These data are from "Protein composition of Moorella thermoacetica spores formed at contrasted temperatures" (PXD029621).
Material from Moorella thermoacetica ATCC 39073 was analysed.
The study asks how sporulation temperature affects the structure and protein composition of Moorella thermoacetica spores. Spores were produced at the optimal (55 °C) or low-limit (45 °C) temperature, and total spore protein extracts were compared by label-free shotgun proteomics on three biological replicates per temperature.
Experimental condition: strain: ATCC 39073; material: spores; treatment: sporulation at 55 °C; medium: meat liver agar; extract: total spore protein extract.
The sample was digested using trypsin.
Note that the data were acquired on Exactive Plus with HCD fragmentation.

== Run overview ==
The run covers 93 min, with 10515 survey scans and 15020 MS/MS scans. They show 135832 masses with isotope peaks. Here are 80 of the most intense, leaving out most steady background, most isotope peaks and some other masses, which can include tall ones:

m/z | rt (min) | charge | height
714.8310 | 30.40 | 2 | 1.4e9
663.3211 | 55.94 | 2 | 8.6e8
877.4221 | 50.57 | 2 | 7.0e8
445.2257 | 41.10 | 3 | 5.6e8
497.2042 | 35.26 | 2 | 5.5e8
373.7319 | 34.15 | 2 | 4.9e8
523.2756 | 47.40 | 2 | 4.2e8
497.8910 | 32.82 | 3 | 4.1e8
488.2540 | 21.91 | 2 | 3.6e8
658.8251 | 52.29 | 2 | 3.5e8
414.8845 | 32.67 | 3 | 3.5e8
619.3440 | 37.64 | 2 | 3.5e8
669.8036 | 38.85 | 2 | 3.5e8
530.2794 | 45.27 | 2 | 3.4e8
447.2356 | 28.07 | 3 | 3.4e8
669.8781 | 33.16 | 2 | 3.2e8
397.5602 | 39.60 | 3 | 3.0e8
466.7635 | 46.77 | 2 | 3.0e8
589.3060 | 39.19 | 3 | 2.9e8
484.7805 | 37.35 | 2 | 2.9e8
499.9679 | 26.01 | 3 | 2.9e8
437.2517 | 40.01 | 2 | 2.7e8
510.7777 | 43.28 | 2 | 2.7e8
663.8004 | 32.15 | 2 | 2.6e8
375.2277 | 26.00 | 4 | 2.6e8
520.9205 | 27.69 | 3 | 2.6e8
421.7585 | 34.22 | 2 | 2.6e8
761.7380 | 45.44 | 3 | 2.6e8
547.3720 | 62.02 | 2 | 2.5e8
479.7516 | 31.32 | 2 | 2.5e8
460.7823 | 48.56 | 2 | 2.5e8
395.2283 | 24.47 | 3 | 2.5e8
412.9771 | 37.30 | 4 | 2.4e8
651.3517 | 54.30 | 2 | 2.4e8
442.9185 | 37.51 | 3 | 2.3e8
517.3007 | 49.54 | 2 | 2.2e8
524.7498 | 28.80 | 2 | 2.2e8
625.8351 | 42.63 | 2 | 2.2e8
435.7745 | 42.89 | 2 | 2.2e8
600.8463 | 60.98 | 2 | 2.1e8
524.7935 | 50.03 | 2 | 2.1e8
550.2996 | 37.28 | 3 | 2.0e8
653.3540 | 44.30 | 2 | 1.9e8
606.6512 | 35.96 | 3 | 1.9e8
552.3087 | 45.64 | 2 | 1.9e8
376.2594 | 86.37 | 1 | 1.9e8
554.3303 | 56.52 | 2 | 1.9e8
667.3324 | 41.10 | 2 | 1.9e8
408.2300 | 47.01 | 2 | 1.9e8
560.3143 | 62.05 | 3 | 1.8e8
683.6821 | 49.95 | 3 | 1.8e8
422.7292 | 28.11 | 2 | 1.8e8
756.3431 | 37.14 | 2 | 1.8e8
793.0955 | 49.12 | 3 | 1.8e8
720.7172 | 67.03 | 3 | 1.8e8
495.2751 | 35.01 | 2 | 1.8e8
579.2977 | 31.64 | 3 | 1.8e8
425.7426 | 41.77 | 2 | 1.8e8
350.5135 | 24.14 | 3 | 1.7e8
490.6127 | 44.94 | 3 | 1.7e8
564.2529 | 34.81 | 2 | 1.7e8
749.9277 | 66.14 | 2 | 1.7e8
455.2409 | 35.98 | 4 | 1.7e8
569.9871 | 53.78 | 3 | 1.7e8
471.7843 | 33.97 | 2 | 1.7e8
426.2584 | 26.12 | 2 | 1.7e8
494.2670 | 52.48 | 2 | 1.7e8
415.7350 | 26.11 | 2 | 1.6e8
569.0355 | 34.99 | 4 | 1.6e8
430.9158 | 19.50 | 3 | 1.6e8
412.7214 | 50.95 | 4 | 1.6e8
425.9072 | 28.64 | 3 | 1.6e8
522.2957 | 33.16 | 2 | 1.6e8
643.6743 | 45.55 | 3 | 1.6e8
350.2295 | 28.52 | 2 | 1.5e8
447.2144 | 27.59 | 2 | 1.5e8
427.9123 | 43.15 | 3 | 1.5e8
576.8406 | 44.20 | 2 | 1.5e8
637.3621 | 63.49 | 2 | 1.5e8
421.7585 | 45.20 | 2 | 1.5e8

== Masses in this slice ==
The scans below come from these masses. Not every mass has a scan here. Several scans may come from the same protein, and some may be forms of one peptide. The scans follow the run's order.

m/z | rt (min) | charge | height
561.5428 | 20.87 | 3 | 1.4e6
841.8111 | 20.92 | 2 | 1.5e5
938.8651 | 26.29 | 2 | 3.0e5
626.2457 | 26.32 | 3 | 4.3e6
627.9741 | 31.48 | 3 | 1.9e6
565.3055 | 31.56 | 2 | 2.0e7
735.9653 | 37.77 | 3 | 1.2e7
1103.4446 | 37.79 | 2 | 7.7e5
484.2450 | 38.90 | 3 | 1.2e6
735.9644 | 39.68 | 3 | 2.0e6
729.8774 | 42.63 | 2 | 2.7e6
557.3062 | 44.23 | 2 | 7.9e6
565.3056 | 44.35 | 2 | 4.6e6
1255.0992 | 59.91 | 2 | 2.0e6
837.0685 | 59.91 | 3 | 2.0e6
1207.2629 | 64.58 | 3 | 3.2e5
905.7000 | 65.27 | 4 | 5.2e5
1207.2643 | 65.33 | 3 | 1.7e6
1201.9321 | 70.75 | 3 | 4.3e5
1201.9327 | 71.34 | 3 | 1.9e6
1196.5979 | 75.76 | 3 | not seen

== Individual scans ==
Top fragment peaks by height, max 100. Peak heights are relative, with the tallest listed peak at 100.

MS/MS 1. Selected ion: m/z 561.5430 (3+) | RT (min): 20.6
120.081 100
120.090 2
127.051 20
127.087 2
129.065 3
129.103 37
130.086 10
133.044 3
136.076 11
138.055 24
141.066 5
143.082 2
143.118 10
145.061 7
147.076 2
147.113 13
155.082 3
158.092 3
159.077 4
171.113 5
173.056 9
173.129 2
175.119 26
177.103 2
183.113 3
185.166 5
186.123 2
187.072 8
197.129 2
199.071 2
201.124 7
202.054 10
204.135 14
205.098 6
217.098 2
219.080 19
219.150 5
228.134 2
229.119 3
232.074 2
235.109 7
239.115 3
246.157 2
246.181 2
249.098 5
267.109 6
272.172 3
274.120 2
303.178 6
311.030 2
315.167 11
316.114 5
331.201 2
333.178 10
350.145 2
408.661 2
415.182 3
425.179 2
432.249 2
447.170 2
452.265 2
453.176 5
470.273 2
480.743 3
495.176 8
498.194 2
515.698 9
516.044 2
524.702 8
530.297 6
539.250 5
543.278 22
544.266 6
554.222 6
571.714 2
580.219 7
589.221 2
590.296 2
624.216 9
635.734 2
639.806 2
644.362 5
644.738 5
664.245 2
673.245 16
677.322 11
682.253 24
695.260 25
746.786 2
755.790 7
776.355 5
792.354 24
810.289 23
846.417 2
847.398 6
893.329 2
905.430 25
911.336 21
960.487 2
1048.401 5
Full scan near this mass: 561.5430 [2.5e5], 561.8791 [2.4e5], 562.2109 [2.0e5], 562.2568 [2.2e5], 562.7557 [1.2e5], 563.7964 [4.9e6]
Ions assigned: y1 +R = 175.119 | y3 +C[Carbamidomethyl]C[Carbamidomethyl] = 495.176 | y4 +E = 624.216 | y5 +A = 695.260 | y6 +D = 810.289 | y7 +T = 911.336 | y8 +H = 1048.401 | y8 2+ = 524.702 | y9 2+ +E = 589.221 | y11 2+ +GE = 682.253 | y12 2+ +F = 755.790 | b2 +GD = 173.056 | y1-NH3 = 158.092 | y7-H2O = 893.329 | y7-H2O 2+ = 447.170 | y8-H2O 2+ = 515.698 | y9-H2O 2+ = 580.219 | y10-H2O 2+ = 644.738 | y11-H2O 2+ = 673.245 | y12-H2O 2+ = 746.786 | a2 = 145.061 | internal-GE-CO = 159.077 | internal-FG-CO = 177.103 | internal-GE = 187.072 | internal-FG = 205.098 | internal-HT = 239.115 | internal-EH-H2O = 249.098 | internal-EH = 267.109 | internal-GEE = 316.114 | internal-HTDA = 425.179 | internal-GEEH = 453.176 | imm F = 120.081 | imm C(cam) = 133.044
Proposed sequence: GDFGEEHTDAEC[Carbamidomethyl]C[Carbamidomethyl]R
Estimated probability: 99%
Competing matches: none found

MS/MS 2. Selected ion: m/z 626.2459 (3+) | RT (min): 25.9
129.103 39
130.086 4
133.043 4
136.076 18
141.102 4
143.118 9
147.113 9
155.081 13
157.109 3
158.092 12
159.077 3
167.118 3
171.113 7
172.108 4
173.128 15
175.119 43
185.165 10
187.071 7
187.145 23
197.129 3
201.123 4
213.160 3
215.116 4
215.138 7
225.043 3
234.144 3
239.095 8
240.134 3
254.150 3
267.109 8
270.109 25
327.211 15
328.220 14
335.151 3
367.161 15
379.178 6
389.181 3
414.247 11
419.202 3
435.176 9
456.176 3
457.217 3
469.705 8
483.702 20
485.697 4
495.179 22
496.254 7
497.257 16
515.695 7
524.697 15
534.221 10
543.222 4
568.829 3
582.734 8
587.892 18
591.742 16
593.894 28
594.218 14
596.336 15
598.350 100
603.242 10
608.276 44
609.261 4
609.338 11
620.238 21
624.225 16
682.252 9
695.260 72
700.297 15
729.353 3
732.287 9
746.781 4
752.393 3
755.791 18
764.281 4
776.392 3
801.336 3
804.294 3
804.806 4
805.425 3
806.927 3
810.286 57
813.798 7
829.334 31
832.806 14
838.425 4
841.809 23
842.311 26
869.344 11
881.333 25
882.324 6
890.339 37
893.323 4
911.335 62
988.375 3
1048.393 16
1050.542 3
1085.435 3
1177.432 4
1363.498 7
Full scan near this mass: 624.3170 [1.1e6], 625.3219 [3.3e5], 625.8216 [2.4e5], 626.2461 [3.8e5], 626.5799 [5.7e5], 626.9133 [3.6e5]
Against scan 1, this peptide measures about 194.11 Da heavier. The peaks in common include scan 1's y4, y5, y6, y7, y8, y8 2+, y11 2+ and y12 2+. Shifted by that mass: scan 1's b2 to 367.161 (b4 here).
Ions assigned: y1 +R = 175.119 | y2 +C[Carbamidomethyl] = 335.151 | y3 +C[Carbamidomethyl] = 495.179 | y4 +E = 624.225 | y5 +A = 695.260 | y6 +D = 810.286 | y7 +T = 911.335 | y7 2+ = 456.176 | y8 +H = 1048.393 | y8 2+ = 524.697 | y9 +E = 1177.432 | y11 +GE = 1363.498 | y11 2+ = 682.252 | y12 2+ +F = 755.791 | y14 2+ +GD = 841.809 | y15 2+ +P = 890.339 | y15 3+ = 593.894 | b4 = 367.161 | b7 +FGE = 700.297 | b8 +E = 829.334 | b9 2+ +H = 483.702 | b10 2+ +T = 534.221 | b11 2+ +D = 591.742 | y1-H2O = 157.109 | y1-NH3 = 158.092 | y7-H2O = 893.323 | y8-H2O 2+ = 515.695 | y12-H2O 2+ = 746.781 | y13-H2O 2+ = 804.294 | y14-H2O 2+ = 832.806 | y15-H2O 2+ = 881.333 | b11-H2O 2+ = 582.734 | a2 = 167.118 | a8 = 801.336 | precursor-H2O 3+ = 620.238 | internal-PG = 155.081 | internal-GE-CO = 159.077 | internal-GE = 187.071 | internal-EH = 267.109 | internal-PGD = 270.109 | internal-PGDFGE = 603.242 | imm C(cam) = 133.043 | y14 2+ 13C = 842.311
Proposed sequence: PPGDFGEEHTDAEC[Carbamidomethyl]C[Carbamidomethyl]R
Estimated probability: 99%
Competing matches: none found

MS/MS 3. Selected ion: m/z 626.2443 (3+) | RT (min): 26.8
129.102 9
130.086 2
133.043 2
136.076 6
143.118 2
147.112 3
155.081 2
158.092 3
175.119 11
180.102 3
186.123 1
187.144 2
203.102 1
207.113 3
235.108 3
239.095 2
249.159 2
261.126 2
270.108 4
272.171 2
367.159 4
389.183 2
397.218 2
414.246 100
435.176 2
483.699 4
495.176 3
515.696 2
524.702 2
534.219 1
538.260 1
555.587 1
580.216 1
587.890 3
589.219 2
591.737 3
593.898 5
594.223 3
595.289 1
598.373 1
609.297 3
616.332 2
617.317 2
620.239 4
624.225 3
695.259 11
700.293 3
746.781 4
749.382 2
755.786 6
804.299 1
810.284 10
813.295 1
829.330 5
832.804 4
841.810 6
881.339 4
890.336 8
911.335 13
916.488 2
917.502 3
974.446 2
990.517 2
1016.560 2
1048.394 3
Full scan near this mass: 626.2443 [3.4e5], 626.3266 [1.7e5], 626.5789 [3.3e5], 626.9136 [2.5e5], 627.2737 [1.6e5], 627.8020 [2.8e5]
The same precursor as scan 2. Recurring here: that scan's y6, y7, y8, y8 2+, y12 2+, y14 2+, y15 2+ and y15 3+.
Ions assigned: y1 +R = 175.119 | y3 +C[Carbamidomethyl]C[Carbamidomethyl] = 495.176 | y4 +E = 624.225 | y5 +A = 695.259 | y6 +D = 810.284 | y7 +T = 911.335 | y8 +H = 1048.394 | y8 2+ = 524.702 | y9 2+ +E = 589.219 | y12 2+ +FGE = 755.786 | y13 2+ +D = 813.295 | y14 2+ +G = 841.810 | y15 2+ +P = 890.336 | y15 3+ = 593.898 | b4 = 367.159 | b7 +FGE = 700.293 | b8 +E = 829.330 | b9 2+ +H = 483.699 | b10 2+ +T = 534.219 | b11 2+ +D = 591.737 | y1-NH3 = 158.092 | y8-H2O 2+ = 515.696 | y9-H2O 2+ = 580.216 | y12-H2O 2+ = 746.781 | y13-H2O 2+ = 804.299 | y14-H2O 2+ = 832.804 | y15-H2O 2+ = 881.339 | precursor-H2O 3+ = 620.239 | internal-PGD = 270.108 | imm C(cam) = 133.043
Proposed sequence: PPGDFGEEHTDAEC[Carbamidomethyl]C[Carbamidomethyl]R
Estimated probability: 99%
Competing matches: none found

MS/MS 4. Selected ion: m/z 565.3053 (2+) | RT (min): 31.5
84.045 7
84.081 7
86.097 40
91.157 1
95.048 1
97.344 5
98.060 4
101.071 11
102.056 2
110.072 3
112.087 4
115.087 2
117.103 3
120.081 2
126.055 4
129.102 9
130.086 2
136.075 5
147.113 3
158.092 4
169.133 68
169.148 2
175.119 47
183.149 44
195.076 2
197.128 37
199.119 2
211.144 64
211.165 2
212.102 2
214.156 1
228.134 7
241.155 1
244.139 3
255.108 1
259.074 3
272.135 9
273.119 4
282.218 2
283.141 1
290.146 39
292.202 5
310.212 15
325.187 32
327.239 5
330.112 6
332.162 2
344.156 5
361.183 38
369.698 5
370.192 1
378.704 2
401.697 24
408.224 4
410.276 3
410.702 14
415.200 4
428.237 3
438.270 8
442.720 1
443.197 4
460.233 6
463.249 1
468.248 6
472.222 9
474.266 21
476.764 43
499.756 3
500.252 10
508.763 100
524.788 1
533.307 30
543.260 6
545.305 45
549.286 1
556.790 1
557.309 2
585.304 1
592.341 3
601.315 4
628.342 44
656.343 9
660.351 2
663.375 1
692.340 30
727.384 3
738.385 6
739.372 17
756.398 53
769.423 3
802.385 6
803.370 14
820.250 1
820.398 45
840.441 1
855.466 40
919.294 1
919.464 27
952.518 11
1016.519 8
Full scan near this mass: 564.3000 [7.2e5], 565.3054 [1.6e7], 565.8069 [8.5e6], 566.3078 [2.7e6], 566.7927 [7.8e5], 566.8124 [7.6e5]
Ions assigned: y1 +R = 175.119 | y2 +D = 290.146 | y3 +A = 361.183 | y4 +I = 474.266 | y5 +A = 545.305 | y6 +M[Oxidation] = 692.340 | y7 +Q = 820.398 | y7 2+ = 410.702 | y8 +V = 919.464 | y8 2+ = 460.233 | y9 +P = 1016.519 | y9 2+ = 508.763 | b2 +LP = 211.144 | b3 +V = 310.212 | b4 +Q = 438.270 | b5 +M[Oxidation] = 585.304 | b6 +A = 656.343 | b7 +I = 769.423 | y1-NH3 = 158.092 | y2-H2O = 272.135 | y2-NH3 = 273.119 | y3-NH3 = 344.156 | y6-CH4SO = 628.342 | y7-CH4SO = 756.398 | y7-H2O = 802.385 | y7-NH3 = 803.370 | y7-CH4SO 2+ = 378.704 | y7-H2O 2+ = 401.697 | y8-CH4SO = 855.466 | y8-CH4SO 2+ = 428.237 | y9-CH4SO = 952.518 | y9-CH4SO 2+ = 476.764 | y9-H2O 2+ = 499.756 | y9-NH3 2+ = 500.252 | b3-H2O = 292.202 | b6-CH4SO = 592.341 | a2 = 183.149 | a3 = 282.218 | a4 = 410.276 | a5 = 557.309 | precursor-CH4SO 2+ = 533.307 | precursor-NH3 2+ = 556.790 | internal-PV-CO = 169.133 | internal-PV = 197.128 | internal-VQ = 228.134 | internal-PVQ = 325.187 | internal-M[Oxidation]AI = 332.162 | internal-PVQM[Oxidation] = 472.222 | internal-PVQM[Oxidation]A = 543.260 | imm Q-NH3 = 84.045 | imm L/I = 86.097 | imm Q = 101.071 | imm R-NH3 = 112.087
Proposed sequence: LPVQM[Oxidation]AIADR
Estimated probability: 99%
Competing matches: none found

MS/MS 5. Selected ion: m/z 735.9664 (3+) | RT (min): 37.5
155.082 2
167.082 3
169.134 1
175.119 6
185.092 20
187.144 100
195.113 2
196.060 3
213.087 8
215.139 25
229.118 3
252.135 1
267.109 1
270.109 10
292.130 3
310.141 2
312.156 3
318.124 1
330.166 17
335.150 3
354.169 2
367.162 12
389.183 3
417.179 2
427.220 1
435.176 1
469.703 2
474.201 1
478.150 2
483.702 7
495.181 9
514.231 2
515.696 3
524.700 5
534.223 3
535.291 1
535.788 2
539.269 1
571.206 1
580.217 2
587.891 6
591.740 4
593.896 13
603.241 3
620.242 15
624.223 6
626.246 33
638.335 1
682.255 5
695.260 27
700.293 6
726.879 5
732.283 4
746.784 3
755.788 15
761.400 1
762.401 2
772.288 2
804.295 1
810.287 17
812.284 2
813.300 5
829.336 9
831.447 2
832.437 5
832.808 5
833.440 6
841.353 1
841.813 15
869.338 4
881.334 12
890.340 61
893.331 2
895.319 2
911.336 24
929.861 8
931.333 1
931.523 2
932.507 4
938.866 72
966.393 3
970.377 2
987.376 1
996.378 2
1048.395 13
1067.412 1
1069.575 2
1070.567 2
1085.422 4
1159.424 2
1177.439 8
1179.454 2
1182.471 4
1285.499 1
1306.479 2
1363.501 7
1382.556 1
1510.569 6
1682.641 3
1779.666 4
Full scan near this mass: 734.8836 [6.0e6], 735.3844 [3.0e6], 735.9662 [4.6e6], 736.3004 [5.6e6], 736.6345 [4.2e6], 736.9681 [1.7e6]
Compared with scan 2, this peptide measures about 329.16 Da heavier. The peaks in common include that scan's y8, y8 2+, y9, y11, y11 2+, y12 2+, y14 2+ and y15 2+.
Ions assigned: y1 +R = 175.119 | y2 +C[Carbamidomethyl] = 335.150 | y3 +C[Carbamidomethyl] = 495.181 | y4 +E = 624.223 | y5 +A = 695.260 | y6 +D = 810.287 | y7 +T = 911.336 | y8 +H = 1048.395 | y8 2+ = 524.700 | y9 +E = 1177.439 | y10 +E = 1306.479 | y11 +G = 1363.501 | y11 2+ = 682.255 | y12 +F = 1510.569 | y12 2+ = 755.788 | y13 2+ +D = 813.300 | y14 2+ +G = 841.813 | y15 +P = 1779.666 | y15 2+ = 890.340 | y16 2+ +P = 938.866 | y16 3+ = 626.246 | y17 2+ +D = 996.378 | b2 +TL = 215.139 | b3 +D = 330.166 | b4 +P = 427.220 | y2-NH3 = 318.124 | y3-NH3 = 478.150 | y7-H2O = 893.331 | y8-H2O 2+ = 515.696 | y9-H2O = 1159.424 | y9-H2O 2+ = 580.217 | y12-H2O 2+ = 746.784 | y13-H2O 2+ = 804.295 | y14-H2O 2+ = 832.808 | y15-H2O 2+ = 881.334 | y16-H2O 2+ = 929.861 | y17-H2O 2+ = 987.376 | b3-H2O = 312.156 | a2 = 187.144 | internal-PG = 155.082 | internal-DP-CO = 185.092 | internal-PP = 195.113 | internal-DP = 213.087 | internal-LD = 229.118 | internal-PPG = 252.135 | internal-EH = 267.109 | internal-PGD = 270.109 | internal-DPP = 310.141 | internal-DPPG = 367.162 | internal-PGDF = 417.179 | internal-PGDFG = 474.201 | internal-PPGDF = 514.231 | internal-PGDFGE = 603.241
Proposed sequence: TLDPPGDFGEEHTDAEC[Carbamidomethyl]C[Carbamidomethyl]R
Estimated probability: 99%
Competing matches: none found

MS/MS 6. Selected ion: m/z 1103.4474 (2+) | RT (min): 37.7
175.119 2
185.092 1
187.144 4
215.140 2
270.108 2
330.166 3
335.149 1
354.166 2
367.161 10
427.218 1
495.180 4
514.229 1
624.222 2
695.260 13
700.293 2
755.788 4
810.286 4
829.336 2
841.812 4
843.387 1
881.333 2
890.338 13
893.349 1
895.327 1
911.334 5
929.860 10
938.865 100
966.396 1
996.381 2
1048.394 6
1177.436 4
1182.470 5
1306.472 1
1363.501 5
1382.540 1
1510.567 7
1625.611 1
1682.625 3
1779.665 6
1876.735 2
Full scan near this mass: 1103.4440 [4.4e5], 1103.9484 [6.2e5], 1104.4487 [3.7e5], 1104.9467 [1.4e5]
The same neutral mass as scan 5, in a different charge state and at about the same time. Shared peaks include that scan's y11, y12, y12 2+, y14 2+, y15, y15 2+, y16 2+ and y17 2+.
Ions assigned: y1 +R = 175.119 | y2 +C[Carbamidomethyl] = 335.149 | y3 +C[Carbamidomethyl] = 495.180 | y4 +E = 624.222 | y5 +A = 695.260 | y6 +D = 810.286 | y7 +T = 911.334 | y8 +H = 1048.394 | y9 +E = 1177.436 | y10 +E = 1306.472 | y11 +G = 1363.501 | y12 +F = 1510.567 | y12 2+ = 755.788 | y14 +GD = 1682.625 | y14 2+ = 841.812 | y15 +P = 1779.665 | y15 2+ = 890.338 | y16 +P = 1876.735 | y16 2+ = 938.865 | y17 2+ +D = 996.381 | b2 +TL = 215.140 | b3 +D = 330.166 | b4 +P = 427.218 | b8 = 843.387 | y15-H2O 2+ = 881.333 | y16-H2O 2+ = 929.860 | a2 = 187.144 | internal-PGD = 270.108 | internal-DPPG = 367.161 | internal-PPGDF = 514.229
Proposed sequence: TLDPPGDFGEEHTDAEC[Carbamidomethyl]C[Carbamidomethyl]R
Estimated probability: 99%
Competing matches: none found

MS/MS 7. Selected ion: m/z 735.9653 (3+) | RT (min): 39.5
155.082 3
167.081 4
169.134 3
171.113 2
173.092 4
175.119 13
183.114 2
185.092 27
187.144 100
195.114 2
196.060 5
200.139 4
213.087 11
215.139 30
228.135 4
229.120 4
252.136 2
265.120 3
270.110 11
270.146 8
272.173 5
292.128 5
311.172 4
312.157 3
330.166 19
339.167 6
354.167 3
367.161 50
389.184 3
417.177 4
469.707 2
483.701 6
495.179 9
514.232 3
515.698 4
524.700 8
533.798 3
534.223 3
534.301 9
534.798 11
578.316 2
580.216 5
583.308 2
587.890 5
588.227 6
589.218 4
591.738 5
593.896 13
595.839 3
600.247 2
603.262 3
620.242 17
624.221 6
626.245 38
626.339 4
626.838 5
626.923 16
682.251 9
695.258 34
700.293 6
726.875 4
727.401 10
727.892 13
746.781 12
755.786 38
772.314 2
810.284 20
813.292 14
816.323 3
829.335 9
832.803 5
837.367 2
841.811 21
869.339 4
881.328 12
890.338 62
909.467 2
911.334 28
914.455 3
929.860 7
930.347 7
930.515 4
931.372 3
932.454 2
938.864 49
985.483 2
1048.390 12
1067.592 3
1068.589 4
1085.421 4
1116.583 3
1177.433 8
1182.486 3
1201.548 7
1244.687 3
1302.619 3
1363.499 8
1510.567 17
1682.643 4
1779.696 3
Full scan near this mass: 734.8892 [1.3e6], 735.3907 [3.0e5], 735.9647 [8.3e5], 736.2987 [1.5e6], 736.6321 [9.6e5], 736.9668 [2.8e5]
The same precursor as scan 5, but 2 min later. Recurring here: scan 5's y11, y11 2+, y12, y12 2+, y14 2+, y15 2+, y16 2+ and y16 3+.
Ions assigned: y1 +R = 175.119 | y3 +C[Carbamidomethyl]C[Carbamidomethyl] = 495.179 | y4 +E = 624.221 | y5 +A = 695.258 | y6 +D = 810.284 | y7 +T = 911.334 | y8 +H = 1048.390 | y8 2+ = 524.700 | y9 +E = 1177.433 | y9 2+ = 589.218 | y11 +GE = 1363.499 | y11 2+ = 682.251 | y12 +F = 1510.567 | y12 2+ = 755.786 | y14 2+ +GD = 841.811 | y15 2+ +P = 890.338 | y16 2+ +P = 938.864 | y16 3+ = 626.245 | b2 +TL = 215.139 | b3 +D = 330.166 | y8-H2O 2+ = 515.698 | y9-H2O 2+ = 580.216 | y12-H2O 2+ = 746.781 | y14-H2O 2+ = 832.803 | y15-H2O 2+ = 881.328 | y16-H2O 2+ = 929.860 | y16-NH3 2+ = 930.347 | b3-H2O = 312.157 | a2 = 187.144 | internal-PG = 155.082 | internal-DP-CO = 185.092 | internal-PP = 195.114 | internal-DP = 213.087 | internal-LD = 229.120 | internal-PPG = 252.136 | internal-PGD = 270.110 | internal-DPPG = 367.161 | internal-PGDF = 417.177 | internal-PPGDF = 514.232
Proposed sequence: TLDPPGDFGEEHTDAEC[Carbamidomethyl]C[Carbamidomethyl]R
Estimated probability: 99%
Competing matches: none found

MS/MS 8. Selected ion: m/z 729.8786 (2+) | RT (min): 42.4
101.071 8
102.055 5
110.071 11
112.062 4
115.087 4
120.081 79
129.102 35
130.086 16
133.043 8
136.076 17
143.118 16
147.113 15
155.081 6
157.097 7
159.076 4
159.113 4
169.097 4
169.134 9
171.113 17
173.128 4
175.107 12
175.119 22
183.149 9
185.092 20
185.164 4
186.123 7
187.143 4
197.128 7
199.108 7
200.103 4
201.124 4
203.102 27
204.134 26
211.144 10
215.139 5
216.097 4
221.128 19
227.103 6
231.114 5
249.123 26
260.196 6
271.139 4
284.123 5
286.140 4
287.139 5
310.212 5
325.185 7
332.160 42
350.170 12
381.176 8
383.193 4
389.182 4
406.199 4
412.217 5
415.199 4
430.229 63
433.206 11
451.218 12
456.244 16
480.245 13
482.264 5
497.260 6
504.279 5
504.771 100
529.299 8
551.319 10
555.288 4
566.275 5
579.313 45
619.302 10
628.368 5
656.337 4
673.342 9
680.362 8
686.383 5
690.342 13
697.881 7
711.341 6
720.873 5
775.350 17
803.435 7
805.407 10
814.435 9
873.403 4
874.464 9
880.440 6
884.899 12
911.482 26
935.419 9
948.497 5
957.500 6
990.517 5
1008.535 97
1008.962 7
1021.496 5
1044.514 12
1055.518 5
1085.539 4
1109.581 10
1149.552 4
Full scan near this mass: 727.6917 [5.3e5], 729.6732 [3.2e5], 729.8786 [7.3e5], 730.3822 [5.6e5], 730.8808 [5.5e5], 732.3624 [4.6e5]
Compared with scan 4, this peptide measures about 329.15 Da heavier. The peaks in common include that scan's b2, b3 and b6. Shifted by that mass: scan 4's y2 to 619.302 (y5 here), y3 to 690.342 (y6 here), y5 to 874.464 (y8 here), y6 to 1021.496 (y9 here), y7 to 1149.552 (y10 here).
Ions assigned: y4 = 504.279 | y5 +D = 619.302 | y6 +A = 690.342 | y7 +I = 803.435 | y8 +A = 874.464 | y9 +M[Oxidation] = 1021.496 | y10 +Q = 1149.552 | y12 2+ +PV = 673.342 | b2 +LP = 211.144 | b3 +V = 310.212 | b6 +QM[Oxidation]A = 656.337 | y9-CH4SO = 957.500 | y10-H2O 2+ = 566.275 | a2 = 183.149 | precursor-CH4SO 2+ = 697.881 | precursor-H2O 2+ = 720.873 | imm Q = 101.071
Proposed sequence: LPVQM[Oxidation]AIADRTLD
Estimated probability: 85%
Competing matches: none found

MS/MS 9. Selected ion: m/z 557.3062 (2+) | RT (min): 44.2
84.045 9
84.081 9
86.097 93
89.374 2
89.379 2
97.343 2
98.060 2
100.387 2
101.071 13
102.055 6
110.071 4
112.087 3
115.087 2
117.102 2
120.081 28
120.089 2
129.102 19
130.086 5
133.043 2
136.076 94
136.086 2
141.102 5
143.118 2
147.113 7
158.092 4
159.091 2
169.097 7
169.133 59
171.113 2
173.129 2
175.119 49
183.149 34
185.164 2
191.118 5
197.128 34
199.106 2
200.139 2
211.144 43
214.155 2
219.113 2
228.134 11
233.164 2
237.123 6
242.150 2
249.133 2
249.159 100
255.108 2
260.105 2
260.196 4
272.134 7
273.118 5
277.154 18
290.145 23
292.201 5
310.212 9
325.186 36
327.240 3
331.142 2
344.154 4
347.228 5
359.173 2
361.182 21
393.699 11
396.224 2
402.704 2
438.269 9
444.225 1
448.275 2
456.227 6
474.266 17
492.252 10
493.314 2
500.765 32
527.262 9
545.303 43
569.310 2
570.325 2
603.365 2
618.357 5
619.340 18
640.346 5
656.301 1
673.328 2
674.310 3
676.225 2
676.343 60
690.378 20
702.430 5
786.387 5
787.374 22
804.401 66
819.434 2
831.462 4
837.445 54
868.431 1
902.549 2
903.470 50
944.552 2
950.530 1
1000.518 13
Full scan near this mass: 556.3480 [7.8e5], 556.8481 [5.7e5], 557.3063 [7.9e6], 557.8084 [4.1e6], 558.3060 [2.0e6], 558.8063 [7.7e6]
Compared with scan 4, this peptide measures about 16.00 Da lighter. The peaks in common include that scan's b2, b3, b4, y1, y2, y3, y4 and y5. Shifted by that mass, divided by the ion's charge: that scan's b5 to 569.310, b6 to 640.346, y6 to 676.343, y7 to 804.401, y7 2+ to 402.704.
Ions assigned: y1 +R = 175.119 | y2 +D = 290.145 | y3 +A = 361.182 | y4 +I = 474.266 | y5 +A = 545.303 | y6 +M = 676.343 | y7 +Q = 804.401 | y7 2+ = 402.704 | y8 +V = 903.470 | y9 +P = 1000.518 | y9 2+ = 500.765 | b2 +LP = 211.144 | b3 +V = 310.212 | b4 +Q = 438.269 | b5 +M = 569.310 | b6 +A = 640.346 | y1-NH3 = 158.092 | y2-H2O = 272.134 | y2-NH3 = 273.118 | y3-NH3 = 344.154 | y7-H2O = 786.387 | y7-NH3 = 787.374 | y7-H2O 2+ = 393.699 | y9-NH3 2+ = 492.252 | b3-H2O = 292.201 | a2 = 183.149 | internal-PV-CO = 169.133 | internal-PV = 197.128 | internal-VQ-CO = 200.139 | internal-VQ = 228.134 | internal-QM = 260.105 | internal-PVQ = 325.186 | internal-QMA = 331.142 | internal-VQM = 359.173 | internal-QMAI = 444.225 | internal-PVQM = 456.227 | internal-PVQMA = 527.262 | imm Q-NH3 = 84.045 | imm L/I = 86.097 | imm Q = 101.071 | imm R-NH3 = 112.087
Proposed sequence: LPVQMAIADR
Estimated probability: 99%
Competing matches: none found

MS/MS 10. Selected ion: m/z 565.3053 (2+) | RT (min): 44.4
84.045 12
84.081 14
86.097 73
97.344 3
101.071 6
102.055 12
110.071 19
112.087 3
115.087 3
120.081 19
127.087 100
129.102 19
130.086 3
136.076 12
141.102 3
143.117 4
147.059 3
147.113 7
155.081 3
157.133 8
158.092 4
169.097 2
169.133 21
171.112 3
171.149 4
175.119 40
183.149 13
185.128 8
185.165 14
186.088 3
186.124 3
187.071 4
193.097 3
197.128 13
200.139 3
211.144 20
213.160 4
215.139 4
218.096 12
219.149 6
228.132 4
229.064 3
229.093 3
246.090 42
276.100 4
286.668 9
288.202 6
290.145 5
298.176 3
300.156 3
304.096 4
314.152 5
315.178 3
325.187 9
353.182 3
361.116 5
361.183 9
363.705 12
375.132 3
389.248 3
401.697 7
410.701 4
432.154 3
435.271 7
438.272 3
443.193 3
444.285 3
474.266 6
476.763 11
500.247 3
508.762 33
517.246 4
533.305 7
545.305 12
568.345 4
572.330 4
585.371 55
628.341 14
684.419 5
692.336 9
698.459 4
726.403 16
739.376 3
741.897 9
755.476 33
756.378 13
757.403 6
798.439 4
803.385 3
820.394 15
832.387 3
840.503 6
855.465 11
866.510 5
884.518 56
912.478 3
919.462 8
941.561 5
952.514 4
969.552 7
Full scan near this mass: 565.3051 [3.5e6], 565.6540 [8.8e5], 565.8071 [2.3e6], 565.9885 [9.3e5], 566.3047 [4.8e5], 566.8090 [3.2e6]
Same precursor as scan 4, but 13 min later. The peaks in common include that scan's y3, y4, y5, y6, y7, y7 2+, y8 and y9 2+.
Ions assigned: y1 +R = 175.119 | y2 +D = 290.145 | y3 +A = 361.183 | y4 +I = 474.266 | y5 +A = 545.305 | y6 +M[Oxidation] = 692.336 | y7 +Q = 820.394 | y7 2+ = 410.701 | y8 +V = 919.462 | y9 2+ +P = 508.762 | b2 +LP = 211.144 | b4 +VQ = 438.272 | y1-NH3 = 158.092 | y6-CH4SO = 628.341 | y7-H2O 2+ = 401.697 | y8-CH4SO = 855.465 | y9-CH4SO = 952.514 | y9-CH4SO 2+ = 476.763 | y9-NH3 2+ = 500.247 | a2 = 183.149 | precursor-CH4SO 2+ = 533.305 | internal-IAD = 300.156 | internal-PVQ = 325.187 | imm Q-NH3 = 84.045 | imm L/I = 86.097 | imm Q = 101.071 | imm R-NH3 = 112.087
Proposed sequence: LPVQM[Oxidation]AIADR
Estimated probability: 99%
Competing matches: none found
Probably mixed in: VIARPFVGEPGHFIR (3+, m/z 565.65): b2 = 213.160 | y2 = 288.202 | y3 = 435.271 | y4 = 572.330 | b6 = 684.419 | y6 = 726.403 | b8 = 840.503 | b9 = 969.552

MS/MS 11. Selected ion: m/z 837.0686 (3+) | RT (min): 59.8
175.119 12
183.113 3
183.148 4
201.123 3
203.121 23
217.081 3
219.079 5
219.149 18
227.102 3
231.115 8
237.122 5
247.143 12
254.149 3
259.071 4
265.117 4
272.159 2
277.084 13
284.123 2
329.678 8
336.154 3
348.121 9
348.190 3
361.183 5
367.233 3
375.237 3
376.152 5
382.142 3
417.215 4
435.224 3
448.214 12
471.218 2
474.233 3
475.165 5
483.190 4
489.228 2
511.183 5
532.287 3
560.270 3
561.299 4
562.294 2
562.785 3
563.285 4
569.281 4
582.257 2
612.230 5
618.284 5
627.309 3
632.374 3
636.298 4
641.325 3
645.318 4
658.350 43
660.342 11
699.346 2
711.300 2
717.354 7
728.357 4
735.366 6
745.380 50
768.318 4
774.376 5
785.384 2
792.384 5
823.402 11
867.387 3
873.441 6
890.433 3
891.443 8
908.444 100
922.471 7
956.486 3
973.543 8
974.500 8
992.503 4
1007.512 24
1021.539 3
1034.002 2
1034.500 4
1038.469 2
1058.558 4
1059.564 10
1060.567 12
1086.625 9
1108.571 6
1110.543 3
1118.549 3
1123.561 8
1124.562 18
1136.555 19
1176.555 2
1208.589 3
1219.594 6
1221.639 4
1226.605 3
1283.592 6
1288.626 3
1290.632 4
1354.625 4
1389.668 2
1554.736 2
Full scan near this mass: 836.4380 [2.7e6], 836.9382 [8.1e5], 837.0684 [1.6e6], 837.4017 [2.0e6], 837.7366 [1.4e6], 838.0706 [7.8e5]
Ions assigned: y1 +R = 175.119 | y3 +GE = 361.183 | y4 +S = 448.214 | y5 +I = 561.299 | y6 +P = 658.350 | y6 2+ = 329.678 | y7 +S = 745.380 | y8 +Y = 908.444 | y9 +V = 1007.512 | y10 +E = 1136.555 | y11 +M[Oxidation] = 1283.592 | y12 +A = 1354.625 | b2 +VF = 247.143 | b3 +T = 348.190 | b7 = 636.298 | b8 +V = 735.366 | b9 +G = 792.384 | b11 +VT = 992.503 | b13 +YA = 1226.605 | y6-NH3 = 641.325 | y7-NH3 = 728.357 | y8-H2O = 890.433 | y10-H2O = 1118.549 | y10-NH3 2+ = 560.270 | y11-CH4SO = 1219.594 | y12-CH4SO = 1290.632 | y14-CH4SO = 1554.736 | b5-H2O = 474.233 | b7-H2O = 618.284 | b8-H2O = 717.354 | b9-H2O = 774.376 | b10-H2O = 873.441 | b11-H2O = 974.500 | b13-H2O = 1208.589 | a2 = 219.149 | internal-VT-H2O = 183.113 | internal-VT = 201.123 | internal-AM[Oxidation] = 219.079 | internal-TY-CO = 237.122 | internal-TY = 265.117 | internal-M[Oxidation]E = 277.084 | internal-TYA = 336.154 | internal-AM[Oxidation]E = 348.121 | internal-M[Oxidation]EV = 376.152 | internal-YAM[Oxidation] = 382.142 | internal-VTYA = 435.224 | internal-TYAM[Oxidation] = 483.190 | internal-YAM[Oxidation]E = 511.183
Proposed sequence: VFTGSSGVGVTYAM[Oxidation]EVYSPISGER
Estimated probability: 98%
Competing matches: none found

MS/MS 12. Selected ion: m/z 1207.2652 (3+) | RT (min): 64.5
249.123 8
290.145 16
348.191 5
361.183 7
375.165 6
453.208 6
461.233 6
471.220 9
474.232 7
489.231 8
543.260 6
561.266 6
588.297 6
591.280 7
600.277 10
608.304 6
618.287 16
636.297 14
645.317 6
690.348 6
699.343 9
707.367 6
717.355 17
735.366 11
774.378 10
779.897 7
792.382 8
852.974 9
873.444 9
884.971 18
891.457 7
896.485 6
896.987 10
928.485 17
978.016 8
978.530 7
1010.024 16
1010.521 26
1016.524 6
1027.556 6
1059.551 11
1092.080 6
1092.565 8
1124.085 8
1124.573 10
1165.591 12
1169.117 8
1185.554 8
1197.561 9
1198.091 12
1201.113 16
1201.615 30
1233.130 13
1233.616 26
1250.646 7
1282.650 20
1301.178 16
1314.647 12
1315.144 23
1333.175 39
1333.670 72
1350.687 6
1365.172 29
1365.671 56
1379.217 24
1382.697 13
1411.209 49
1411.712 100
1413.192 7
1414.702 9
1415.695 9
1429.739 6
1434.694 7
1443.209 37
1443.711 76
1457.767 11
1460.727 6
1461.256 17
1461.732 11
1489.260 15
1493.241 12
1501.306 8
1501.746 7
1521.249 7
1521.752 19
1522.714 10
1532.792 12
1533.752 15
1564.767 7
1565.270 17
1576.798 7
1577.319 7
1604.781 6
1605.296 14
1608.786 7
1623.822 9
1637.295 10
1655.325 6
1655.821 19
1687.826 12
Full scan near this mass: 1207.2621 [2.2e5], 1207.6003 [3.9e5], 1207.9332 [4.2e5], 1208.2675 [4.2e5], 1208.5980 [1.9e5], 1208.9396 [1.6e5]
Compared with scan 11, the neutral mass is about 1110.59 Da heavier. The peaks in common include scan 11's b3, b7, b8 and b9. Moved by the same mass, divided by the ion's charge: scan 11's y6 2+ to 884.971 (y16 2+ here).
Ions assigned: y2 +DR = 290.145 | y3 +A = 361.183 | y9 = 1016.524 | y14 2+ = 779.897 | y16 2+ +PI = 884.971 | y17 2+ +S = 928.485 | y18 2+ +Y = 1010.024 | y19 2+ +V = 1059.551 | y20 2+ +E = 1124.085 | y22 2+ +AM[Oxidation] = 1233.130 | y23 2+ +Y = 1314.647 | y24 2+ +T = 1365.172 | y25 2+ +V = 1414.702 | y26 2+ +G = 1443.209 | y28 2+ +GV = 1521.249 | y29 2+ +S = 1564.767 | b3 +VFT = 348.191 | b7 = 636.297 | b8 +V = 735.366 | b9 +G = 792.382 | b10 +V = 891.457 | y16-CH4SO 2+ = 852.974 | y17-CH4SO 2+ = 896.485 | y18-CH4SO 2+ = 978.016 | y19-CH4SO 2+ = 1027.556 | y20-CH4SO 2+ = 1092.080 | y22-CH4SO 2+ = 1201.113 | y23-CH4SO 2+ = 1282.650 | y24-CH4SO 2+ = 1333.175 | y25-CH4SO 2+ = 1382.697 | y26-CH4SO 2+ = 1411.209 | y26-NH3 2+ = 1434.694 | y28-CH4SO 2+ = 1489.260 | b5-H2O = 474.232 | b6-H2O = 561.266 | b7-H2O = 618.287 | b8-H2O = 717.355 | b9-H2O = 774.378 | b10-H2O = 873.444 | b30-NH3 2+ = 1565.270 | a7 = 608.304 | a8 = 707.367 | internal-PVQM[Oxidation]A = 543.260 | y17-CH4SO 2+ 13C = 896.987 | y18 2+ 13C = 1010.521 | y22-CH4SO 2+ 13C = 1201.615 | y23 2+ 13C = 1315.144 | y24-CH4SO 2+ 13C = 1333.670 | y24 2+ 13C = 1365.671 | y26-CH4SO 2+ 13C = 1411.712 | y26 2+ 13C = 1443.711 | y28 2+ 13C = 1521.752
Proposed sequence: VFTGSSGVGVTYAM[Oxidation]EVYSPISGERLPVQM[Oxidation]AIADR
Estimated probability: 99%
Competing matches: none found

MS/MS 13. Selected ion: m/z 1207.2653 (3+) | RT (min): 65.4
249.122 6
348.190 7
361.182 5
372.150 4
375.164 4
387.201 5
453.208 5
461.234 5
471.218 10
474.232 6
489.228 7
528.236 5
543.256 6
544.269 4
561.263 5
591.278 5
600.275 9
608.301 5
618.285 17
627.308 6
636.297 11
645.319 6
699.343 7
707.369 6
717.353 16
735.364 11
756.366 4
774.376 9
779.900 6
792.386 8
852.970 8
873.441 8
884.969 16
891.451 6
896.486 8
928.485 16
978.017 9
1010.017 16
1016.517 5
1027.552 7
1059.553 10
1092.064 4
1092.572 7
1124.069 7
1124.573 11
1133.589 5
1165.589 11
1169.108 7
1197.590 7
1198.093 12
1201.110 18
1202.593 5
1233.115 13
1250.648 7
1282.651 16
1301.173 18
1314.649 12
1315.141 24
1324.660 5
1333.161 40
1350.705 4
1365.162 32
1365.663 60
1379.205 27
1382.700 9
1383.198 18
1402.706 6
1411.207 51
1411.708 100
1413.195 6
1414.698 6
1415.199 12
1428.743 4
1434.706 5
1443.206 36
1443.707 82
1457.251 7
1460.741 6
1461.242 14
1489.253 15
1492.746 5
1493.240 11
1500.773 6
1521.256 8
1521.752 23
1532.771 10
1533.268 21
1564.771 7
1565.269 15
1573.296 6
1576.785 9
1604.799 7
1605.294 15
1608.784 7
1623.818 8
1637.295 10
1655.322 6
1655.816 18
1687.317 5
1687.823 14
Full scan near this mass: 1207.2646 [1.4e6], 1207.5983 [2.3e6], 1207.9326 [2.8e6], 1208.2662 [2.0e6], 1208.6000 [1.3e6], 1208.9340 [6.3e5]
The same precursor as scan 12. Recurring here: that scan's y20 2+, y22 2+, y23 2+, y24 2+, y25 2+, y26 2+, y28 2+ and y29 2+.
Ions assigned: y3 +ADR = 361.182 | y9 = 1016.517 | y14 2+ = 779.900 | y16 2+ +PI = 884.969 | y17 2+ +S = 928.485 | y18 2+ +Y = 1010.017 | y19 2+ +V = 1059.553 | y20 2+ +E = 1124.069 | y21 2+ +M[Oxidation] = 1197.590 | y22 2+ +A = 1233.115 | y23 2+ +Y = 1314.649 | y24 2+ +T = 1365.162 | y25 2+ +V = 1414.698 | y26 2+ +G = 1443.206 | y27 2+ +V = 1492.746 | y28 2+ +G = 1521.256 | y29 2+ +S = 1564.771 | y32 2+ +TGS = 1687.317 | b3 +VFT = 348.190 | b7 = 636.297 | b8 +V = 735.364 | b9 +G = 792.386 | b10 +V = 891.451 | y16-CH4SO 2+ = 852.970 | y17-CH4SO 2+ = 896.486 | y18-CH4SO 2+ = 978.017 | y19-CH4SO 2+ = 1027.552 | y21-CH4SO 2+ = 1165.589 | y22-CH4SO 2+ = 1201.110 | y24-CH4SO 2+ = 1333.161 | y25-CH4SO 2+ = 1382.700 | y26-CH4SO 2+ = 1411.207 | y26-NH3 2+ = 1434.706 | y27-CH4SO 2+ = 1460.741 | y28-CH4SO 2+ = 1489.253 | y29-CH4SO 2+ = 1532.771 | y32-CH4SO 2+ = 1655.322 | b4-H2O = 387.201 | b5-H2O = 474.232 | b6-H2O = 561.263 | b7-H2O = 618.285 | b8-H2O = 717.353 | b9-H2O = 774.376 | b10-H2O = 873.441 | a7 = 608.301 | a8 = 707.369 | internal-PVQM[Oxidation]A = 543.256 | y20 2+ 13C = 1124.573 | y21 2+ 13C = 1198.093 | y23 2+ 13C = 1315.141 | y24 2+ 13C = 1365.663 | y25-CH4SO 2+ 13C = 1383.198 | y26-CH4SO 2+ 13C = 1411.708 | y25 2+ 13C = 1415.199 | y26 2+ 13C = 1443.707 | y27-CH4SO 2+ 13C = 1461.242 | y27 2+ 13C = 1493.240 | y28 2+ 13C = 1521.752 | y29-CH4SO 2+ 13C = 1533.268 | y29 2+ 13C = 1565.269 | y32-CH4SO 2+ 13C = 1655.816 | y32 2+ 13C = 1687.823
Proposed sequence: VFTGSSGVGVTYAM[Oxidation]EVYSPISGERLPVQM[Oxidation]AIADR
Estimated probability: 99%
Competing matches: none found

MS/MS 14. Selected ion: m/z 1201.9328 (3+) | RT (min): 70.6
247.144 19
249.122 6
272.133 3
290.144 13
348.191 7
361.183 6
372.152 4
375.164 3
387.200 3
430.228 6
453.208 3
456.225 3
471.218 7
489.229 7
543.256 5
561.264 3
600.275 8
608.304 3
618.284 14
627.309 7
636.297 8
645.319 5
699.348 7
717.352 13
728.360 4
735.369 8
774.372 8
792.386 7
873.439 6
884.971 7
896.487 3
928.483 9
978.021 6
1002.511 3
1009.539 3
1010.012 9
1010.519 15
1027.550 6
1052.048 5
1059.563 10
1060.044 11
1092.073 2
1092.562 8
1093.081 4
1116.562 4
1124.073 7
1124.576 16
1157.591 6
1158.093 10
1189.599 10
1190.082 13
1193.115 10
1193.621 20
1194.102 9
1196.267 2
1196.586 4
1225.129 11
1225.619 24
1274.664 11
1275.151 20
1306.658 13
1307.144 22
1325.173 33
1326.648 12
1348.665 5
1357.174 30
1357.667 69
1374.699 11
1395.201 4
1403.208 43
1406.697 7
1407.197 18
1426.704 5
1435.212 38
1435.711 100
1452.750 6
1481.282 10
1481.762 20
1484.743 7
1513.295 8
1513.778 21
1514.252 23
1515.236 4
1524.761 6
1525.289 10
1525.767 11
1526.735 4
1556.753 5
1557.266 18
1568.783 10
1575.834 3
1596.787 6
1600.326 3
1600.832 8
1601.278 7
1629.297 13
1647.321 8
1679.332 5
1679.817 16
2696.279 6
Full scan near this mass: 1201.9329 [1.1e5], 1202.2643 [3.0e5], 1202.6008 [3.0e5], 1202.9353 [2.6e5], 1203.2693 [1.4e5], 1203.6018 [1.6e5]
Against scan 12, the neutral mass is about 16.00 Da lighter. Recurring here: that scan's b9, y2, y3, y16 2+, y17 2+, y18 2+, y19 2+ and y20 2+. Moved by the same mass, divided by the ion's charge: scan 12's y22 2+ to 1225.129, y23 2+ to 1306.658, y24 2+ to 1357.174, y25 2+ to 1406.697, y26 2+ to 1435.212.
Ions assigned: y2 +DR = 290.144 | y3 +A = 361.183 | y16 2+ = 884.971 | y17 2+ +S = 928.483 | y18 2+ +Y = 1010.012 | y19 2+ +V = 1059.563 | y20 2+ +E = 1124.073 | y21 2+ +M = 1189.599 | y22 2+ +A = 1225.129 | y23 2+ +Y = 1306.658 | y24 2+ +T = 1357.174 | y25 2+ +V = 1406.697 | y26 2+ +G = 1435.212 | y27 2+ +V = 1484.743 | y29 2+ +SG = 1556.753 | y32 2+ +TGS = 1679.332 | b2 +VF = 247.144 | b3 +T = 348.191 | b7 = 636.297 | b8 +V = 735.369 | b9 +G = 792.386 | b14 = 1357.667 | y2-H2O = 272.133 | y17-CH4SO 2+ = 896.487 | y18-CH4SO 2+ = 978.021 | y19-CH4SO 2+ = 1027.550 | y20-CH4SO 2+ = 1092.073 | y21-CH4SO 2+ = 1157.591 | y22-CH4SO 2+ = 1193.115 | y24-NH3 = 2696.279 | y24-CH4SO 2+ = 1325.173 | y24-NH3 2+ = 1348.665 | y25-CH4SO 2+ = 1374.699 | y26-CH4SO 2+ = 1403.208 | y26-NH3 2+ = 1426.704 | y27-CH4SO 2+ = 1452.750 | y32-CH4SO 2+ = 1647.321 | b4-H2O = 387.200 | b6-H2O = 561.264 | b7-H2O = 618.284 | b8-H2O = 717.352 | b9-H2O = 774.372 | b10-H2O = 873.439 | b30-NH3 2+ = 1557.266 | a7 = 608.304 | precursor-NH3 3+ = 1196.267 | internal-PVQM[Oxidation]A = 543.256 | y18 2+ 13C = 1010.519 | y20 2+ 13C = 1124.576 | y21-CH4SO 2+ 13C = 1158.093 | y22-CH4SO 2+ 13C = 1193.621 | y25 2+ 13C = 1407.197 | y26 2+ 13C = 1435.711
Proposed sequence: VFTGSSGVGVTYAMEVYSPISGERLPVQM[Oxidation]AIADR
Estimated probability: 99%
Competing matches: none found

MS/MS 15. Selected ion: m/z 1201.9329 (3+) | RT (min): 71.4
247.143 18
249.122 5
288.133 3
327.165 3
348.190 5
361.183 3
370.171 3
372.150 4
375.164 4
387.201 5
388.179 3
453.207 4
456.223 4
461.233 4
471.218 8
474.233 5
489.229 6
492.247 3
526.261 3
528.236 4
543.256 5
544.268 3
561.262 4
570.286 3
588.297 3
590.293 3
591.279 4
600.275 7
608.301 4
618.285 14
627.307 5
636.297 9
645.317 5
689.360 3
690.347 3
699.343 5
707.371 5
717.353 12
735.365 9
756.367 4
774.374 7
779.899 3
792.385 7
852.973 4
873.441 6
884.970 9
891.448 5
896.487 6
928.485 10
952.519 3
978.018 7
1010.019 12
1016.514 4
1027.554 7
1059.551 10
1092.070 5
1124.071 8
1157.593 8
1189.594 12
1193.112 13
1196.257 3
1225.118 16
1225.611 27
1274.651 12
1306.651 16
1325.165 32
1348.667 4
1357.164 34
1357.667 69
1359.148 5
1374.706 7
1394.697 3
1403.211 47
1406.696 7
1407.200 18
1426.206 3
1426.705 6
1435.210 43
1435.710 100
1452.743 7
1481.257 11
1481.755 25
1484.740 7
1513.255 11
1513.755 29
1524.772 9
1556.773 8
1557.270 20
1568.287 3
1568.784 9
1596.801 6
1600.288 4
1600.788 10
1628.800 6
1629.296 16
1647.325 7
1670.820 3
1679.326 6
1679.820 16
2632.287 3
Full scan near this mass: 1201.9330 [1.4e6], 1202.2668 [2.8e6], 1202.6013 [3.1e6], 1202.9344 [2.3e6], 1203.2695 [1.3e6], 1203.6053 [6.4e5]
The same precursor as scan 14. Shared peaks include scan 14's y22 2+, y23 2+, y24 2+, y25 2+, y26 2+, y27 2+, y29 2+ and y32 2+.
Ions assigned: y3 +ADR = 361.183 | y9 = 1016.514 | y14 2+ = 779.899 | y16 2+ +PI = 884.970 | y17 2+ +S = 928.485 | y18 2+ +Y = 1010.019 | y19 2+ +V = 1059.551 | y20 2+ +E = 1124.071 | y21 2+ +M = 1189.594 | y22 2+ +A = 1225.118 | y23 2+ +Y = 1306.651 | y24 2+ +T = 1357.164 | y25 2+ +V = 1406.696 | y26 2+ +G = 1435.210 | y27 2+ +V = 1484.740 | y28 2+ +G = 1513.255 | y29 2+ +S = 1556.773 | y30 2+ +S = 1600.288 | y31 2+ +G = 1628.800 | y32 2+ +T = 1679.326 | b2 +VF = 247.143 | b3 +T = 348.190 | b5 +GS = 492.247 | b7 +SG = 636.297 | b8 +V = 735.365 | b9 +G = 792.385 | b10 +V = 891.448 | y9-CH4SO = 952.519 | y16-CH4SO 2+ = 852.973 | y17-CH4SO 2+ = 896.487 | y18-CH4SO 2+ = 978.018 | y19-CH4SO 2+ = 1027.554 | y20-CH4SO 2+ = 1092.070 | y21-CH4SO 2+ = 1157.593 | y22-CH4SO 2+ = 1193.112 | y23-CH4SO 2+ = 1274.651 | y24-CH4SO 2+ = 1325.165 | y25-CH4SO 2+ = 1374.706 | y26-CH4SO 2+ = 1403.211 | y26-H2O 2+ = 1426.206 | y26-NH3 2+ = 1426.705 | y27-CH4SO 2+ = 1452.743 | y28-CH4SO 2+ = 1481.257 | y29-CH4SO 2+ = 1524.772 | y30-CH4SO 2+ = 1568.287 | y31-CH4SO 2+ = 1596.801 | y32-CH4SO 2+ = 1647.325 | y32-NH3 2+ = 1670.820 | b4-H2O = 387.201 | b5-H2O = 474.233 | b6-H2O = 561.262 | b7-H2O = 618.285 | b8-H2O = 717.353 | b9-H2O = 774.374 | b10-H2O = 873.441 | a7 = 608.301 | a8 = 707.371 | precursor-NH3 3+ = 1196.257 | internal-FT = 249.122 | internal-PVQM[Oxidation]A = 543.256 | y22 2+ 13C = 1225.611 | y24 2+ 13C = 1357.667 | y25 2+ 13C = 1407.200 | y26 2+ 13C = 1435.710 | y28-CH4SO 2+ 13C = 1481.755 | y28 2+ 13C = 1513.755 | y29 2+ 13C = 1557.270 | y30-CH4SO 2+ 13C = 1568.784 | y30 2+ 13C = 1600.788 | y31 2+ 13C = 1629.296 | y32 2+ 13C = 1679.820
Proposed sequence: VFTGSSGVGVTYAMEVYSPISGERLPVQM[Oxidation]AIADR
Estimated probability: 99%
Competing matches: none found

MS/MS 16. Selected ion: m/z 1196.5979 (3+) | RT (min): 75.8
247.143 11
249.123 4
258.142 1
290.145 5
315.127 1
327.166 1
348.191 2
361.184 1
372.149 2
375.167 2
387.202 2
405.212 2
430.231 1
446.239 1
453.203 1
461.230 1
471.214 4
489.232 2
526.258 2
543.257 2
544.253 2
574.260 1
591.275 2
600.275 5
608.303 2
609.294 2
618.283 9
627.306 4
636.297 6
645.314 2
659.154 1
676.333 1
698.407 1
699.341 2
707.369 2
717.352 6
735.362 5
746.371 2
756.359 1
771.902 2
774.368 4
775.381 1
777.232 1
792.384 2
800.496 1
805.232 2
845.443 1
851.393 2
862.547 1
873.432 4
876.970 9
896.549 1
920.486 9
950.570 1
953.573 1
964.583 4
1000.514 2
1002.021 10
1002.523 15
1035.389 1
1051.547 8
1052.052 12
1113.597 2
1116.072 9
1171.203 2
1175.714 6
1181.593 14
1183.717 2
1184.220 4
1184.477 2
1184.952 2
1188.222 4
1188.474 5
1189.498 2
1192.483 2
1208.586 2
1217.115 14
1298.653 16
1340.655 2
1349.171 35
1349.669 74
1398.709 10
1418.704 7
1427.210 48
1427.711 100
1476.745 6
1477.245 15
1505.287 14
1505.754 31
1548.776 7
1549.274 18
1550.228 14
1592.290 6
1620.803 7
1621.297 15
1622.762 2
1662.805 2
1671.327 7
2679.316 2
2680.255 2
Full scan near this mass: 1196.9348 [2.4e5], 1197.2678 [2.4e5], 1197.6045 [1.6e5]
Relative to scan 14, this peptide measures about 16.00 Da lighter. Shared peaks include that scan's b2, b3, b7, b8, b9, y2 and y3. Shifted by that mass, divided by the ion's charge: that scan's y16 2+ to 876.970, y17 2+ to 920.486, y18 2+ to 1002.021, y19 2+ to 1051.547, y20 2+ to 1116.072.
Ions assigned: y2 +DR = 290.145 | y3 +A = 361.184 | y6 +MAI = 676.333 | y9 +PVQ = 1000.514 | y10 +L = 1113.597 | y14 2+ = 771.902 | y16 2+ +PI = 876.970 | y17 2+ +S = 920.486 | y18 2+ +Y = 1002.021 | y19 2+ +V = 1051.547 | y20 2+ +E = 1116.072 | y21 2+ +M = 1181.593 | y22 2+ +A = 1217.115 | y23 2+ +Y = 1298.653 | y24 2+ +T = 1349.171 | y25 2+ +V = 1398.709 | y26 2+ +G = 1427.210 | y27 2+ +V = 1476.745 | y29 2+ +SG = 1548.776 | y30 2+ +S = 1592.290 | y31 2+ +G = 1620.803 | y32 2+ +T = 1671.327 | b2 +VF = 247.143 | b3 +T = 348.191 | b4 +G = 405.212 | b7 +SSG = 636.297 | b8 +V = 735.362 | b9 +G = 792.384 | y24-H2O = 2679.316 | y24-NH3 2+ = 1340.655 | y26-NH3 2+ = 1418.704 | y32-NH3 2+ = 1662.805 | b4-H2O = 387.202 | b7-H2O = 618.283 | b8-H2O = 717.352 | b9-H2O = 774.368 | b10-H2O = 873.432 | b13-H2O = 1208.586 | a7 = 608.303 | a8 = 707.369 | internal-FT = 249.123 | internal-GVT = 258.142 | y18 2+ 13C = 1002.523 | y19 2+ 13C = 1052.052 | y24 2+ 13C = 1349.669 | y26 2+ 13C = 1427.711 | y27 2+ 13C = 1477.245 | y29 2+ 13C = 1549.274 | y31 2+ 13C = 1621.297
Proposed sequence: VFTGSSGVGVTYAMEVYSPISGERLPVQMAIADR
Estimated probability: 99%
Competing matches: none found

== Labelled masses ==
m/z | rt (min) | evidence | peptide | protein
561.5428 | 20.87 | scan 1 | GDFGEEHTDAEC[Carbamidomethyl]C[Carbamidomethyl]R | Moth_1592
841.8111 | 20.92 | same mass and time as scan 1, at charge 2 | GDFGEEHTDAEC[Carbamidomethyl]C[Carbamidomethyl]R | Moth_1592
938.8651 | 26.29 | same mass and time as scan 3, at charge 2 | PPGDFGEEHTDAEC[Carbamidomethyl]C[Carbamidomethyl]R | Moth_1592
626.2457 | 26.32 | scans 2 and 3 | PPGDFGEEHTDAEC[Carbamidomethyl]C[Carbamidomethyl]R | Moth_1592
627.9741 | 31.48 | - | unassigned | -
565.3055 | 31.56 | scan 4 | LPVQM[Oxidation]AIADR | Moth_1592
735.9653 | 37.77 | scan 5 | TLDPPGDFGEEHTDAEC[Carbamidomethyl]C[Carbamidomethyl]R | Moth_1592
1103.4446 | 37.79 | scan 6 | TLDPPGDFGEEHTDAEC[Carbamidomethyl]C[Carbamidomethyl]R | Moth_1592
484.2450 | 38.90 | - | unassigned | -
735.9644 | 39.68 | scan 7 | TLDPPGDFGEEHTDAEC[Carbamidomethyl]C[Carbamidomethyl]R | Moth_1592
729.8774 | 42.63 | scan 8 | LPVQM[Oxidation]AIADRTLD | Moth_1592
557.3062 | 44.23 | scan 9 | LPVQMAIADR | Moth_1592
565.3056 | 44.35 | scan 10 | LPVQM[Oxidation]AIADR | Moth_1592
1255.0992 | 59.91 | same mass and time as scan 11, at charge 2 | VFTGSSGVGVTYAM[Oxidation]EVYSPISGER | Moth_1592
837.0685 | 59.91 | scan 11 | VFTGSSGVGVTYAM[Oxidation]EVYSPISGER | Moth_1592
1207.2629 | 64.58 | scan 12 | VFTGSSGVGVTYAM[Oxidation]EVYSPISGERLPVQM[Oxidation]AIADR | Moth_1592
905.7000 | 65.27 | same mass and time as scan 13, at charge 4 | VFTGSSGVGVTYAM[Oxidation]EVYSPISGERLPVQM[Oxidation]AIADR | Moth_1592
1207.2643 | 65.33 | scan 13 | VFTGSSGVGVTYAM[Oxidation]EVYSPISGERLPVQM[Oxidation]AIADR | Moth_1592
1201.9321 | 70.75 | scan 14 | VFTGSSGVGVTYAMEVYSPISGERLPVQM[Oxidation]AIADR | Moth_1592
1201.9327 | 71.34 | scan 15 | VFTGSSGVGVTYAMEVYSPISGERLPVQM[Oxidation]AIADR | Moth_1592
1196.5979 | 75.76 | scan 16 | VFTGSSGVGVTYAMEVYSPISGERLPVQMAIADR | Moth_1592

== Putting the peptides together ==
- Scans 1, 2, 3, 4, 5, 6, 7, 8, 9, 10, 11, 12, 13, 14, 15 and 16: 7 peptides of Oxalate oxidoreductase subunit alpha (Moth_1592, Q2RI41). These scans cover residues 76-128 of its 395 residues.